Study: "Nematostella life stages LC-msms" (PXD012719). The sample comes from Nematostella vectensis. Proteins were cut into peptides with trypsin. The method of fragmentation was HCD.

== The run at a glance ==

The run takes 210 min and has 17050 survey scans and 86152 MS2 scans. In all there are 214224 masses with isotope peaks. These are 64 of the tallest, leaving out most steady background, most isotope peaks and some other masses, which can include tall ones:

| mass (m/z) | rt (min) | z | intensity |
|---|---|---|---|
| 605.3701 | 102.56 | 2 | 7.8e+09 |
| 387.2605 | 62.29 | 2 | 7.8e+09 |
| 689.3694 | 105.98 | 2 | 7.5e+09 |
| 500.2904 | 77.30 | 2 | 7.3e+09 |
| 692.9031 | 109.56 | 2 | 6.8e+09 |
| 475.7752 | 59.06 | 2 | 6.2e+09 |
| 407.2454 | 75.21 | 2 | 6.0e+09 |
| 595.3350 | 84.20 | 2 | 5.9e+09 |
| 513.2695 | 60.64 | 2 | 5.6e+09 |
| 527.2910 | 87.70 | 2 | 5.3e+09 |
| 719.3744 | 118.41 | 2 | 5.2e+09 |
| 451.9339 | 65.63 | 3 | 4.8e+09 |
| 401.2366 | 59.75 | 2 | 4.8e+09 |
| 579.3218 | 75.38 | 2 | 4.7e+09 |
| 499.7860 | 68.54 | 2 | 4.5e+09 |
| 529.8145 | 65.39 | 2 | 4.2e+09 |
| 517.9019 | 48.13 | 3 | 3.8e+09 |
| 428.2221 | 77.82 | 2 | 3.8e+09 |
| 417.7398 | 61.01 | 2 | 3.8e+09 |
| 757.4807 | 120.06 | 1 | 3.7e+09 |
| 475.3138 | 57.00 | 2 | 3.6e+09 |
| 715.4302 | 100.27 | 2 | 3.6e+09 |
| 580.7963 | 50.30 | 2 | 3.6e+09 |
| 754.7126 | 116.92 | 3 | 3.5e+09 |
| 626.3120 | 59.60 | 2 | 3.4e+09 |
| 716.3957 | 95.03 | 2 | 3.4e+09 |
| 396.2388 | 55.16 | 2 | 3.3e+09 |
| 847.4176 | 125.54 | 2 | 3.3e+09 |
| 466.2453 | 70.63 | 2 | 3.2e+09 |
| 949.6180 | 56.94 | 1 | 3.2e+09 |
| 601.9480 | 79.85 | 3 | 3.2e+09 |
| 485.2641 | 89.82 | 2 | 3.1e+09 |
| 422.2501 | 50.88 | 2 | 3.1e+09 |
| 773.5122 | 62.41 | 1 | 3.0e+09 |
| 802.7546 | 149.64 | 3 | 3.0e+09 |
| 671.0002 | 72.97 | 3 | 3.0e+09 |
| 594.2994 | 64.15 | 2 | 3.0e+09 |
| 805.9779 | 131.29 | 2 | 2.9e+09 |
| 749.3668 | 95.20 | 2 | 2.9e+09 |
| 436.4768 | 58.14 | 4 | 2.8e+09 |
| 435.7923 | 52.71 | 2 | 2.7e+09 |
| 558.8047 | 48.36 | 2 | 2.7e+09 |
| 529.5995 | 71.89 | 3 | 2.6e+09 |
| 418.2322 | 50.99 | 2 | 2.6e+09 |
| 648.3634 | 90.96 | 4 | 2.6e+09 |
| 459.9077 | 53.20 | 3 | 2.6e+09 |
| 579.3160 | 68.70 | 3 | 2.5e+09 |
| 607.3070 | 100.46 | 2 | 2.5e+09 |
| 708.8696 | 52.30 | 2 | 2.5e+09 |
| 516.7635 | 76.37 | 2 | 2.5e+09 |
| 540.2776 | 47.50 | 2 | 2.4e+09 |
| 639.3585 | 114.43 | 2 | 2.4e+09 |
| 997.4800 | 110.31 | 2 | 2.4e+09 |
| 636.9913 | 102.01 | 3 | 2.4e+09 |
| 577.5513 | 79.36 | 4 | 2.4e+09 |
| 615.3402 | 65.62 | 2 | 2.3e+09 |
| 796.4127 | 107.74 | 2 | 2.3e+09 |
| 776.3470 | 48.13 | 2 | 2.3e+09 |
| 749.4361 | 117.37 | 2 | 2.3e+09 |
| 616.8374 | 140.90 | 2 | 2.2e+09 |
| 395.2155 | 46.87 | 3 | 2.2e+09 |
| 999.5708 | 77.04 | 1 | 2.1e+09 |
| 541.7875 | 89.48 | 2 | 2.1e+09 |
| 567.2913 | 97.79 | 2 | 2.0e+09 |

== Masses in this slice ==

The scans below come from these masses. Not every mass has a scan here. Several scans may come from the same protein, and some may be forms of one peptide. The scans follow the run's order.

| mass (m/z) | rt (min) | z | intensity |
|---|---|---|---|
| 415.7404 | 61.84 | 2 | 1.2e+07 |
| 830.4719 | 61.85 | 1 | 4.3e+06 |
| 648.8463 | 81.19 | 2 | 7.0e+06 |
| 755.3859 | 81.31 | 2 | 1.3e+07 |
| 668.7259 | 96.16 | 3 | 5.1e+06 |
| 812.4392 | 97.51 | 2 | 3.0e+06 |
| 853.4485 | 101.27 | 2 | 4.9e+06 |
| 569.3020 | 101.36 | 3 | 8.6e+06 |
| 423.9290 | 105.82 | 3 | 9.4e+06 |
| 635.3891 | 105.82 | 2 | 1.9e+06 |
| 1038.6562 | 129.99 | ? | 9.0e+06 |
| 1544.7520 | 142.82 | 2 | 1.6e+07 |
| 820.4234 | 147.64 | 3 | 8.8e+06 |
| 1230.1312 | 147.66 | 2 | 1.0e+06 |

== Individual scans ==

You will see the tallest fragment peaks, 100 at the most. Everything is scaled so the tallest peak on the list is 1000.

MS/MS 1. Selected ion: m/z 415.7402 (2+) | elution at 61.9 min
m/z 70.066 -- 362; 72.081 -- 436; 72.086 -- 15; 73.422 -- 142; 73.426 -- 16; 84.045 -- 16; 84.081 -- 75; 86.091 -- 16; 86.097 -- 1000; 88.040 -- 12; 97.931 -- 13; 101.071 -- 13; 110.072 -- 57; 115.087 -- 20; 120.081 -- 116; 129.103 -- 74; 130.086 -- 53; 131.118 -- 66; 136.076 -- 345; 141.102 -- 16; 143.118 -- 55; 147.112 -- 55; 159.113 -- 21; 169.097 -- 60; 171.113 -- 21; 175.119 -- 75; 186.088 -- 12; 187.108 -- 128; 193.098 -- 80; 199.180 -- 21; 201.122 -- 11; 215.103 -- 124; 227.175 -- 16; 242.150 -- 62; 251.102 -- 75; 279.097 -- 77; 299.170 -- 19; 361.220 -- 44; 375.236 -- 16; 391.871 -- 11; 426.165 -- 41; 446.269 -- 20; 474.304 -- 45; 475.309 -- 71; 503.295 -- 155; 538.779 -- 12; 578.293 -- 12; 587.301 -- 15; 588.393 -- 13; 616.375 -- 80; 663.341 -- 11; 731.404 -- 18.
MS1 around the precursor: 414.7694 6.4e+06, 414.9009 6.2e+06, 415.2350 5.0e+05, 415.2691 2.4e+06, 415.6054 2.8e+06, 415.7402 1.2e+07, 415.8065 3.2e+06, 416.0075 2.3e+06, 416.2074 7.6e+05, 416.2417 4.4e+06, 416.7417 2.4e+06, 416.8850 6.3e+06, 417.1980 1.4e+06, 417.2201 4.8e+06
Peak labels:
- y1, 175.119
- y3, 375.236
- y4, 446.269
- y5, 503.295
- y6, 616.375
- y7, 731.404
- b2, 215.103
- a2, 187.108
- internal LG-CO, 143.118
- internal LG, 171.113
- internal SL, 201.122
- internal LGA, 242.150
- Imm-V, 72.081
- Imm-L/I, 86.097
- Imm-D, 88.040
Peptide call: VDLGASLR (very strong, 99%)
From: Uncharacterized protein (NEMVEDRAFT_v1g241555, A7RYG2)

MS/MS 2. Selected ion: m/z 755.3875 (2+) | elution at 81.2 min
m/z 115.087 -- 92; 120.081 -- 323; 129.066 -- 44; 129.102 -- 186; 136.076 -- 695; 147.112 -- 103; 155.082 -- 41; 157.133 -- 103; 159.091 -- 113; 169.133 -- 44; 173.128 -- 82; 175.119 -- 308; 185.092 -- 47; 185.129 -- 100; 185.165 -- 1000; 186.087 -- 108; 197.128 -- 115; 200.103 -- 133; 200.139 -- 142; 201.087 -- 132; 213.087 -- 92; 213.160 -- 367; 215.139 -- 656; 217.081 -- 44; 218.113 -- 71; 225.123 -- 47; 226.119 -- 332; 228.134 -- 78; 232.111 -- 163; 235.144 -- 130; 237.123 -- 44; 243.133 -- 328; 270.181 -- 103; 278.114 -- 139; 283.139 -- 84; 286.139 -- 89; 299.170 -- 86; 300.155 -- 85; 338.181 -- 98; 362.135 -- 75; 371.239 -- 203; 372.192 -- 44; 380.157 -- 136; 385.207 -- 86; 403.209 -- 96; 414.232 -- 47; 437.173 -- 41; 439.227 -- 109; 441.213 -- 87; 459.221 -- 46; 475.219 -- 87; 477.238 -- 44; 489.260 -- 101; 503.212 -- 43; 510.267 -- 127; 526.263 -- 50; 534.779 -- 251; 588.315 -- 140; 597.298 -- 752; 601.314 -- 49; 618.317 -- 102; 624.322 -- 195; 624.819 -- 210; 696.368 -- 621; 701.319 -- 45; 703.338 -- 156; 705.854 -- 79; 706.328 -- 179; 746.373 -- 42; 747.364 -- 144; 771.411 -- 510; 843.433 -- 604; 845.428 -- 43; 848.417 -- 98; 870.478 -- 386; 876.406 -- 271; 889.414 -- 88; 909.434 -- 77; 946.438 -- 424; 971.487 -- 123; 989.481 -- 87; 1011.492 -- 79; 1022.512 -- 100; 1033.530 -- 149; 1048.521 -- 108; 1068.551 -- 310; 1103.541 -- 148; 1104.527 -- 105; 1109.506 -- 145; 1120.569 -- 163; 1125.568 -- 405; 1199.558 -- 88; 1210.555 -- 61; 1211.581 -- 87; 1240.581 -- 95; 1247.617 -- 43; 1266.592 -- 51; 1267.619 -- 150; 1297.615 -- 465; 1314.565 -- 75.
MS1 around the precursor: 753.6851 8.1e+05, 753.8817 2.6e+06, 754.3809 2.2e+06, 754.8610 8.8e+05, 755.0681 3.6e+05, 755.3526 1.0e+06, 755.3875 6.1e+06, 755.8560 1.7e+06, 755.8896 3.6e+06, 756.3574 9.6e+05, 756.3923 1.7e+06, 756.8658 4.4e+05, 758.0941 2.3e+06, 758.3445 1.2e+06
Peak labels:
- y1, 175.119
- y3, 371.239
- y7, 771.411
- y8, 870.478
- y9, 1033.530
- y10, 1120.569
- b2, 243.133
- b4, 477.238
- b9, 1011.492
- y6-H2O, 696.368
- y10-NH3, 1103.541
- b2-H2O, 225.123
- b3-H2O, 372.192
- b4-H2O, 459.221
- a2, 215.139
- prec-H2O^2+, 746.373
- Imm-F, 120.081
- Imm-Y, 136.076
Peptide call: EIFSYVGNTQPVR (very strong, 99%)
From: Uncharacterized protein (NEMVEDRAFT_v1g241555, A7RYG2)

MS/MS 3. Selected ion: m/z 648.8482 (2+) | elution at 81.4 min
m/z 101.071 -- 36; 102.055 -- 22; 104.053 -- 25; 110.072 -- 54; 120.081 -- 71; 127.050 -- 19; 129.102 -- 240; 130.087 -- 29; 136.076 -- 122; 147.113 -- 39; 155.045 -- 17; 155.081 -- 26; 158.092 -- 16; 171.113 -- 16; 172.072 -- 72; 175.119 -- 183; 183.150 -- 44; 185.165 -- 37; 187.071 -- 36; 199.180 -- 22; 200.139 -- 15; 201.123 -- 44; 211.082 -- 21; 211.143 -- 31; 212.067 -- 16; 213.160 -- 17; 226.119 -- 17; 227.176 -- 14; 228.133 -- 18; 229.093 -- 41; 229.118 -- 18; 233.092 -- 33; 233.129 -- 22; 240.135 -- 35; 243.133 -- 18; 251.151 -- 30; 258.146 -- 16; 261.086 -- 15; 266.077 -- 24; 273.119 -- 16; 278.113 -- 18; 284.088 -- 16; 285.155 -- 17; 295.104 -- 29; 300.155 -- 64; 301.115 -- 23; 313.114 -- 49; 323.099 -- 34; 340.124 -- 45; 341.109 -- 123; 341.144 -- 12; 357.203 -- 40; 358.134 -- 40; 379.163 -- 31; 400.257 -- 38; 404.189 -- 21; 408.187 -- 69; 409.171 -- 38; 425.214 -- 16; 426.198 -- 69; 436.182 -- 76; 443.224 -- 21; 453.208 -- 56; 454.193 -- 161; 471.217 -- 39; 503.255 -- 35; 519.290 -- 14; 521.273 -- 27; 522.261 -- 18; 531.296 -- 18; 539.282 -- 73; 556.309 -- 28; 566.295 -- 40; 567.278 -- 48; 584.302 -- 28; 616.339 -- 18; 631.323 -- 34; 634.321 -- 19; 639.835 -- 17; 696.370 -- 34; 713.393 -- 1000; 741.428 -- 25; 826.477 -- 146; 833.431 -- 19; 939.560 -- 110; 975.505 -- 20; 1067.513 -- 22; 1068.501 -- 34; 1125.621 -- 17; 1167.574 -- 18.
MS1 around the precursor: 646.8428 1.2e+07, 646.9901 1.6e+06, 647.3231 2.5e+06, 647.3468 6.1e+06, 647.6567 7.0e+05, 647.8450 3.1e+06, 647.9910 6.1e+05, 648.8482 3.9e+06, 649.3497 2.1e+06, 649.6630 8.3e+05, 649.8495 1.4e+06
Peak labels:
- y1, 175.119
- y3, 404.189
- y4, 503.255
- y5, 616.339
- y6, 713.393
- y6^2+, 357.203
- y7, 826.477
- y8, 939.560
- y10, 1125.621
- b2, 172.072
- b3, 229.093
- b4, 358.134
- b5, 471.217
- b6, 584.302
- y1-NH3, 158.092
- y2-NH3, 273.119
- y6-NH3, 696.370
- b2-NH3, 155.045
- b3-H2O, 211.082
- b3-NH3, 212.067
- b4-H2O, 340.124
- b4-NH3, 341.109
- b5-H2O, 453.208
- b5-NH3, 454.193
- b6-H2O, 566.295
- b6-NH3, 567.278
- a5, 443.224
- a6, 556.309
- prec-H2O^2+, 639.835
- internal IP-CO, 183.150
- internal IV-CO, 185.165
- internal GE, 187.071
- internal LI-CO, 199.180
- internal IP, 211.143
- internal IV, 213.160
- internal LI, 227.176
- internal EL, 243.133
- internal GEL, 300.155
- internal NGE, 301.115
- internal PIVND, 539.282
- Imm-E, 102.055
Peptide call: GNGELIPIVNDR (very strong, 99%)
From: Uncharacterized protein (NEMVEDRAFT_v1g241555, A7RYG2)

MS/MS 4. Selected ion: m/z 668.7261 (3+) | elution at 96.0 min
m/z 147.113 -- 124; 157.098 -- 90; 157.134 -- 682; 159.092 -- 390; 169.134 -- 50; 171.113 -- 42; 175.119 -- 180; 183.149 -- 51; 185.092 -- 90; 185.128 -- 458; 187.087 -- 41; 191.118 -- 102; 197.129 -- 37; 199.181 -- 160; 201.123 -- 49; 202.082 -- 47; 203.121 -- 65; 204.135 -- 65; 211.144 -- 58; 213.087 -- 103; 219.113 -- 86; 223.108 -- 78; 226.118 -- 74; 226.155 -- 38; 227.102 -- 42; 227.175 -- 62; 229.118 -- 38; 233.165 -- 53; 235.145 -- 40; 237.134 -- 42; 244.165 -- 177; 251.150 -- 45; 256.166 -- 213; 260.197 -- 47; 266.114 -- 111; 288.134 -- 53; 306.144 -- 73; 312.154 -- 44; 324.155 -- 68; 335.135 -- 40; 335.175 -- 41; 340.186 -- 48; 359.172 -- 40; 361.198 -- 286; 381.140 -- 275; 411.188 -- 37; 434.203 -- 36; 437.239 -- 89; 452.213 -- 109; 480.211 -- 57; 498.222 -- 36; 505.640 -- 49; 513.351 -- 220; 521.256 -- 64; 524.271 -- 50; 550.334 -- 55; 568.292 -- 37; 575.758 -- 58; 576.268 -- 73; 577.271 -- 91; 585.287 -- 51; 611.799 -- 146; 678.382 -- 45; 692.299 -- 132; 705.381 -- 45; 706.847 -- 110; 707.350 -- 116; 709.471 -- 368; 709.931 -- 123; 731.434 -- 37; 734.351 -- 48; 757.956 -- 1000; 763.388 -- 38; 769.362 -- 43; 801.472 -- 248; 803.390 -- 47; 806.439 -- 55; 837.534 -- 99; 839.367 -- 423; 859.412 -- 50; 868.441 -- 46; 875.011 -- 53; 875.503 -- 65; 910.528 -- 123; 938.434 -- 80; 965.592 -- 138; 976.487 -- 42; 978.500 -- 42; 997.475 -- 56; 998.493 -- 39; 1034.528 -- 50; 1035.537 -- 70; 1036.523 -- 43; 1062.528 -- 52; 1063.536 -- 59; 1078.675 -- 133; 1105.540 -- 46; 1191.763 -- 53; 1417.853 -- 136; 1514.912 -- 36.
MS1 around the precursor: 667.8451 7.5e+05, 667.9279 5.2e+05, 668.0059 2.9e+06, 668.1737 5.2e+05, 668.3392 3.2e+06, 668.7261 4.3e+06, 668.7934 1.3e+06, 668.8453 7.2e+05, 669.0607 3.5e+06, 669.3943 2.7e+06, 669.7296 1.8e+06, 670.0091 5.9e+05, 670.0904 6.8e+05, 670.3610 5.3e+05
Peak labels:
- y1, 175.119
- y4, 513.351
- y6, 709.471
- y7, 837.534
- y8, 965.592
- y9, 1078.675
- y10, 1191.763
- y12, 1417.853
- y13, 1514.912
- y13^2+, 757.956
- y14^2+, 801.472
- y15^2+, 875.011
- y16^2+, 910.528
- b2, 185.128
- b3, 256.166
- a2, 157.134
- internal AFS-H2O, 288.134
- internal AFS, 306.144
- internal PPE, 324.155
- internal PEI, 340.186
- internal SPPE, 411.188
- internal PPEI, 437.239
- internal PPEIIQ, 678.382
Peptide call: AIAFSPPEIIQQPVPIKR (very strong, 99%)
From: Uncharacterized protein (NEMVEDRAFT_v1g241555, A7RYG2)

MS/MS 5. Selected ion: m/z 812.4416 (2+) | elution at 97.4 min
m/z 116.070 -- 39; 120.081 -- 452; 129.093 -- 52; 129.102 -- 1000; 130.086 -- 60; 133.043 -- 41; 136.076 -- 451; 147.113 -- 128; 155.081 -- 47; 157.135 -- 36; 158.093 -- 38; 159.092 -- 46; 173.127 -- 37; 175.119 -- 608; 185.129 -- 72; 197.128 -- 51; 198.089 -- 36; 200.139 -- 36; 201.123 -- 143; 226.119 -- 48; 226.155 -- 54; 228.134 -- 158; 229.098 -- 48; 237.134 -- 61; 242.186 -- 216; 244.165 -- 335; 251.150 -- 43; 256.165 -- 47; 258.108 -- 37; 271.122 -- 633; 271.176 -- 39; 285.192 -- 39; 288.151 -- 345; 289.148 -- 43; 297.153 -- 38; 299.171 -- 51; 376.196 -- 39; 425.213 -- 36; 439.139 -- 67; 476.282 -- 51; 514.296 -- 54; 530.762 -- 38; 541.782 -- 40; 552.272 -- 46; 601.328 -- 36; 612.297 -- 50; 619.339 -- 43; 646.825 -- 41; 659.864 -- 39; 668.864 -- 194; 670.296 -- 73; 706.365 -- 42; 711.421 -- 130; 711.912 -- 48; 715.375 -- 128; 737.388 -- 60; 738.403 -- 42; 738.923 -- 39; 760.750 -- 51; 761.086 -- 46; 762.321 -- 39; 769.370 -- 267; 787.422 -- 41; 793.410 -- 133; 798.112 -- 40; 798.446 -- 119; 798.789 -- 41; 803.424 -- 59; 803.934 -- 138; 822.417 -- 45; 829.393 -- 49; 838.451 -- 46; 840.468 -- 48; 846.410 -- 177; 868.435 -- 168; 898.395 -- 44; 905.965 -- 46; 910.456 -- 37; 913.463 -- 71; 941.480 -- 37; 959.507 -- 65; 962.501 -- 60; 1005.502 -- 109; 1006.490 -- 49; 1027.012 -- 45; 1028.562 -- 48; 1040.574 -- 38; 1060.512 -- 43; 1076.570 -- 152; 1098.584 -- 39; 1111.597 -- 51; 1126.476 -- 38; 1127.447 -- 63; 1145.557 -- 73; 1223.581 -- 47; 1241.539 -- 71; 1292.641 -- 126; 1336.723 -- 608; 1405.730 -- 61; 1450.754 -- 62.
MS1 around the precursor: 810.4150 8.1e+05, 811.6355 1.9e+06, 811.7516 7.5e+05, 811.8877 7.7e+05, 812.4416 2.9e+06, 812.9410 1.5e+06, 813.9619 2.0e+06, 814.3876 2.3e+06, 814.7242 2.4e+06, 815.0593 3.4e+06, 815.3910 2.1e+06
Peak labels:
- y1, 175.119
- y5, 711.421
- y6, 840.468
- y8, 1040.574
- y9, 1111.597
- y12, 1336.723
- y12^2+, 668.864
- b2, 288.151
- b9, 913.463
- b10, 1060.512
- b10^2+, 530.762
- b11, 1223.581
- b11^2+, 612.297
- y1-NH3, 158.093
- y2-NH3, 271.176
- y12-H2O^2+, 659.864
- y13-NH3^2+, 738.403
- b2-NH3, 271.122
- prec-H2O^2+, 803.424
- prec-NH3^2+, 803.934
- internal PGA, 226.119
- internal PGAA, 297.153
- Imm-F, 120.081
- Imm-Y, 136.076
Peptide call: MRPGAASIEFYLLR (weak, 45%); MRPGAASLEFYLLR (weak, 45%)
I/L variants: identical fragment masses.
From: Uncharacterized protein (NEMVEDRAFT_v1g241555, A7RYG2)

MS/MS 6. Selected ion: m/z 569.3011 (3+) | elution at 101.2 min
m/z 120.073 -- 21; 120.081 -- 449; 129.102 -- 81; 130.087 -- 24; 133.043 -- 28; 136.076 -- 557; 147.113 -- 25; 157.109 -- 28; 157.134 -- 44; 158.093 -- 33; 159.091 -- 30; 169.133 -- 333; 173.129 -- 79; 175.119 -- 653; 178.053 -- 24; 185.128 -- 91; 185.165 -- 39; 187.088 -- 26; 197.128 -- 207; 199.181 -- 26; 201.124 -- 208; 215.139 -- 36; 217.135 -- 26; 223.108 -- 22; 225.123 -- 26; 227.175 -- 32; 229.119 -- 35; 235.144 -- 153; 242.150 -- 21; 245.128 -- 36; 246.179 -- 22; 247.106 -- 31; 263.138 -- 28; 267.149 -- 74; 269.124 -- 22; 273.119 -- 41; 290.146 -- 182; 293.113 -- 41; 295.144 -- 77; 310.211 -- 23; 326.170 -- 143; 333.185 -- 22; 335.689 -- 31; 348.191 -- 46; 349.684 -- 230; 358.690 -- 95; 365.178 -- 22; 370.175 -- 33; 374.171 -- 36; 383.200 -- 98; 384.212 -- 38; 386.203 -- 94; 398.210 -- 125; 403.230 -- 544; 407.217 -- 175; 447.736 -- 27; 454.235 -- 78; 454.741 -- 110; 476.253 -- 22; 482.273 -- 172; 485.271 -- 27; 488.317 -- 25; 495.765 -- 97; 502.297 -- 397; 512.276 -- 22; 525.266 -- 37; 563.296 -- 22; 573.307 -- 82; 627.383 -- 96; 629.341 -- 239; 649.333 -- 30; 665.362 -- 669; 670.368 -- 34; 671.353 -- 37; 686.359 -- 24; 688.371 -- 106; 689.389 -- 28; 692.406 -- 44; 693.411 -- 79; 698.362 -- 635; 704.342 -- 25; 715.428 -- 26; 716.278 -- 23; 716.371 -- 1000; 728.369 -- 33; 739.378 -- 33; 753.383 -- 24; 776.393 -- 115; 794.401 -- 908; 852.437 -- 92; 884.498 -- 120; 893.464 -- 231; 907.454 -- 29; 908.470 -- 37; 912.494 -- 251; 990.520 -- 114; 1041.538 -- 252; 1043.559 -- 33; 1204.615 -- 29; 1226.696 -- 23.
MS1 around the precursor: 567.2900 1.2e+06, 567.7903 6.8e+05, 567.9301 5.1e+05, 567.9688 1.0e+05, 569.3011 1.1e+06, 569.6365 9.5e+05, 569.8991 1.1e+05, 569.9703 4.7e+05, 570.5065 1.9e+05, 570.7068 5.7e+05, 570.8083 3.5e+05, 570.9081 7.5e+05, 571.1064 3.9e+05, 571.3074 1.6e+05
Peak labels:
- y1, 175.119
- y2, 290.146
- y3, 403.230
- y4, 502.297
- y5, 665.362
- y5^2+, 333.185
- y6, 794.401
- y7, 893.464
- y8, 990.520
- y8^2+, 495.765
- b3, 383.200
- b4, 482.273
- b5, 629.341
- b6, 716.371
- b6^2+, 358.690
- b7^2+, 407.217
- b8, 912.494
- b9, 1041.538
- b10, 1204.615
- y1-H2O, 157.109
- y1-NH3, 158.093
- y2-NH3, 273.119
- y3-NH3, 386.203
- y4-NH3, 485.271
- y6-H2O, 776.393
- b6-H2O, 698.362
- b6-H2O^2+, 349.684
- b7-H2O^2+, 398.210
- a8, 884.498
- prec-H2O^3+, 563.296
- internal PV-CO, 169.133
- internal PV, 197.128
- internal EV-CO, 201.124
- internal EV, 229.119
- internal YV-CO, 235.144
- internal YV, 263.138
- internal EY, 293.113
- internal PEV, 326.170
- Imm-F, 120.081
- Imm-Y, 136.076
Peptide call: RPEVFSPVEYVLDR (very strong, 99%)
From: Uncharacterized protein (NEMVEDRAFT_v1g241555, A7RYG2)

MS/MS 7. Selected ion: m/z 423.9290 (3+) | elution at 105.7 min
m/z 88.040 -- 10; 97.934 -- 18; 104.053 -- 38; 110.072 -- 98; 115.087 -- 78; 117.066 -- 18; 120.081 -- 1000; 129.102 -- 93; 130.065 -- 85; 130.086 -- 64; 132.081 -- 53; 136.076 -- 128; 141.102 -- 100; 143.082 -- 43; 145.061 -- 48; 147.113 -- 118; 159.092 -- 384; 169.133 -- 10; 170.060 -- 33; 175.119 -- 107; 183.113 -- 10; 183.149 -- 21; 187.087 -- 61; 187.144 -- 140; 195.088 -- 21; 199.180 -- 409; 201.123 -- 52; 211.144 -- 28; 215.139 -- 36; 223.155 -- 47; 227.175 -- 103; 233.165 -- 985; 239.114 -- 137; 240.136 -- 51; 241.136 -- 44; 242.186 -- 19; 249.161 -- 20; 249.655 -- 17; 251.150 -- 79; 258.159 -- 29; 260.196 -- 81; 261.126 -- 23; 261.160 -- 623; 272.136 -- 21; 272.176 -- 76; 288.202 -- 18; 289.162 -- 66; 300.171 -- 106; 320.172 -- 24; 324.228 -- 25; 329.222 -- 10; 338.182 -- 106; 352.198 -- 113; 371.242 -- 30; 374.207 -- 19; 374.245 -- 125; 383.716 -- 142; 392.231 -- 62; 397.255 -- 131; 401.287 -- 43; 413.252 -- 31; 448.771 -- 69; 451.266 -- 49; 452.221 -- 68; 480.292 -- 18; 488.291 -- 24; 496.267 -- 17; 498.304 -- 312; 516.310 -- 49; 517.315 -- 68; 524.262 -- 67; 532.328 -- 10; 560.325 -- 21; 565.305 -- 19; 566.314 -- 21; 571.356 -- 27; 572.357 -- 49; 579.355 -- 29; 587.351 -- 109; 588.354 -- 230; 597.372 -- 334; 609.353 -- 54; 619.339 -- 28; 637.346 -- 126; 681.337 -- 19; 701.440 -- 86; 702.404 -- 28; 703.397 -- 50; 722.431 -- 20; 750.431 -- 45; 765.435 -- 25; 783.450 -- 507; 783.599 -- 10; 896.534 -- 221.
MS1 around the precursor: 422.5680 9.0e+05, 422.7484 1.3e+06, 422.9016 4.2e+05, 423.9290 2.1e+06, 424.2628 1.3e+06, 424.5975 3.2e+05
Peak labels:
- y1, 147.113
- y2, 260.196
- y3, 397.255
- y4, 498.304
- y4^2+, 249.655
- y5, 597.372
- y6, 783.450
- y6^2+, 392.231
- y7, 896.534
- y7^2+, 448.771
- b2, 261.160
- b3, 374.245
- y1-H2O, 129.102
- y1-NH3, 130.086
- y2-H2O, 242.186
- y4-H2O, 480.292
- y5-H2O, 579.355
- y6-H2O, 765.435
- y6-NH3^2+, 383.716
- a2, 233.165
- internal VT-H2O, 183.113
- internal LL-CO, 199.180
- internal VT, 201.123
- internal HI-CO, 223.155
- internal LL, 227.175
- internal TH, 239.114
- internal HI, 251.150
- internal LW-CO, 272.176
- internal LW, 300.171
- internal VTH-H2O, 320.172
- internal VTH, 338.182
- internal THI, 352.198
- internal LLW, 413.252
- internal VTHI, 451.266
- internal WVTH, 524.262
- internal FLLW, 560.325
- Imm-H, 110.072
- Imm-F, 120.081
- Imm-W, 159.092
Peptide call: IFLLWVTHIK (very strong, 99%)
From: Uncharacterized protein (NEMVEDRAFT_v1g241555, A7RYG2)

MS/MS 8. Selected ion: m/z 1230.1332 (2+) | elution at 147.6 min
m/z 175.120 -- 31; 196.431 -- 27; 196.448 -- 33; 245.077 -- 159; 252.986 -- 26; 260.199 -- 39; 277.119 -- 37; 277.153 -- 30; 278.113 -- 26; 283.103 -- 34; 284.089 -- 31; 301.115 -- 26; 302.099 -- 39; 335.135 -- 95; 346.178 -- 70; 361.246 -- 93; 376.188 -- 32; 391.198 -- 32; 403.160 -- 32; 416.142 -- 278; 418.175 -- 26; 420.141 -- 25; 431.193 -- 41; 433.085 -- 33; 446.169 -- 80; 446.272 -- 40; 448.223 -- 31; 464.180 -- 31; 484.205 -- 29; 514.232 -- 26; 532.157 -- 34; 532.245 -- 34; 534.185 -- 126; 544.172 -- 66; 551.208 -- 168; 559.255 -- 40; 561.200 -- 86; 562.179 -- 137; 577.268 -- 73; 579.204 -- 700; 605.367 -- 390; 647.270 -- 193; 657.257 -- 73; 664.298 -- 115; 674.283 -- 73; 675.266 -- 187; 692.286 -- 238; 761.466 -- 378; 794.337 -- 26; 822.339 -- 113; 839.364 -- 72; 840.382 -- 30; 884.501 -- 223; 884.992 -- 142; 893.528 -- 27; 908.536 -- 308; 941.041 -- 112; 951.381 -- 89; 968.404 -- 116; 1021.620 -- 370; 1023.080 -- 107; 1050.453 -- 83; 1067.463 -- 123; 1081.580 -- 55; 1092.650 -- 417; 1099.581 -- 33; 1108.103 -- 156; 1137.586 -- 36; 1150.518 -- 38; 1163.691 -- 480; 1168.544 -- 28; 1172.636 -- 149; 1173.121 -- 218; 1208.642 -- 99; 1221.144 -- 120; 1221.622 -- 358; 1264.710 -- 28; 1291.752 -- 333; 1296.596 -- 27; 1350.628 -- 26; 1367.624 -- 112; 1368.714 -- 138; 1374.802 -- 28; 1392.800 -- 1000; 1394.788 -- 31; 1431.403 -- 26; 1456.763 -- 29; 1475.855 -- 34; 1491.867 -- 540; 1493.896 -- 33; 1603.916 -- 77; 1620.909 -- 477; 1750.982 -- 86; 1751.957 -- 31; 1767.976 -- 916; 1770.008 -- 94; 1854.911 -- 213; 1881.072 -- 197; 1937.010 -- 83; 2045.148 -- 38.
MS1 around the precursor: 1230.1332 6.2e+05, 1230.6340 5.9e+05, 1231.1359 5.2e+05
Peak labels:
- y2, 260.199
- y3, 361.246
- y5, 605.367
- y6, 761.466
- y7, 908.536
- y8, 1021.620
- y9, 1092.650
- y10, 1163.691
- y11, 1291.752
- y12, 1392.800
- y13, 1491.867
- y14, 1620.909
- y15, 1767.976
- y15^2+, 884.501
- y16, 1881.072
- y16^2+, 941.041
- y19^2+, 1108.103
- y20^2+, 1172.636
- b2, 245.077
- b3, 302.099
- b4, 416.142
- b5, 579.204
- b6, 692.286
- b7, 839.364
- b8, 968.404
- b9, 1067.463
- b11, 1296.596
- b12, 1367.624
- b16, 1854.911
- y12-H2O, 1374.802
- y14-NH3, 1603.916
- y15-NH3, 1750.982
- y19-NH3^2+, 1099.581
- b3-H2O, 284.089
- b5-H2O, 561.200
- b5-NH3, 562.179
- b6-H2O, 674.283
- b6-NH3, 675.266
- b7-NH3, 822.339
- b8-NH3, 951.381
- b9-NH3, 1050.453
- b10-H2O, 1150.518
- a5, 551.208
- a6, 664.298
- prec-H2O^2+, 1221.144
- prec-NH3^2+, 1221.622
- internal FE, 277.119
- internal YI, 277.153
- internal NY, 278.113
- internal EGN-H2O, 283.103
- internal EGN, 301.115
- internal GNY, 335.135
- internal PFT, 346.178
- internal FEV, 376.188
- internal NYI, 391.198
- internal EGNY, 464.180
Peptide call: DEGNYIFEVTQAALFRPFTIK (very strong, 99%)
From: Uncharacterized protein (NEMVEDRAFT_v1g241555, A7RYG2)

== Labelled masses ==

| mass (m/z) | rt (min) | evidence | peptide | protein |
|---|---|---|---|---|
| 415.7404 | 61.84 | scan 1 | VDLGASLR | Uncharacterized protein (A7RYG2) |
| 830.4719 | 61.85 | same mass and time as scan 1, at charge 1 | VDLGASLR | Uncharacterized protein (A7RYG2) |
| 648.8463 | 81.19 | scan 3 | GNGELIPIVNDR | Uncharacterized protein (A7RYG2) |
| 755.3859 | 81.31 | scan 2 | EIFSYVGNTQPVR | Uncharacterized protein (A7RYG2) |
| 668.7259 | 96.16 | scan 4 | AIAFSPPEIIQQPVPIKR | Uncharacterized protein (A7RYG2) |
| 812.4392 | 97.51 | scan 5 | MRPGAASIEFYLLR (I or L uncertain) | Uncharacterized protein (A7RYG2) |
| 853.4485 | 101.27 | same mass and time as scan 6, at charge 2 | RPEVFSPVEYVLDR | Uncharacterized protein (A7RYG2) |
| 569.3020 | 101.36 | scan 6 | RPEVFSPVEYVLDR | Uncharacterized protein (A7RYG2) |
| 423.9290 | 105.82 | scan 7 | IFLLWVTHIK | Uncharacterized protein (A7RYG2) |
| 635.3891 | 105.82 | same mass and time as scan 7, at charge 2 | IFLLWVTHIK | Uncharacterized protein (A7RYG2) |
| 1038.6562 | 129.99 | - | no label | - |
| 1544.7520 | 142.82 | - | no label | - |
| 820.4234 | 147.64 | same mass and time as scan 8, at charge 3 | DEGNYIFEVTQAALFRPFTIK | Uncharacterized protein (A7RYG2) |
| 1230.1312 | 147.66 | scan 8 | DEGNYIFEVTQAALFRPFTIK | Uncharacterized protein (A7RYG2) |

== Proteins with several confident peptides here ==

- Scans 1, 2, 3, 4, 5, 6, 7 and 8: 8 peptides of Uncharacterized protein (NEMVEDRAFT_v1g241555, A7RYG2). These scans cover residues 14-27, 74-86, 123-130, 194-203, 235-246, 264-302 and 664-677 of its 788 residues.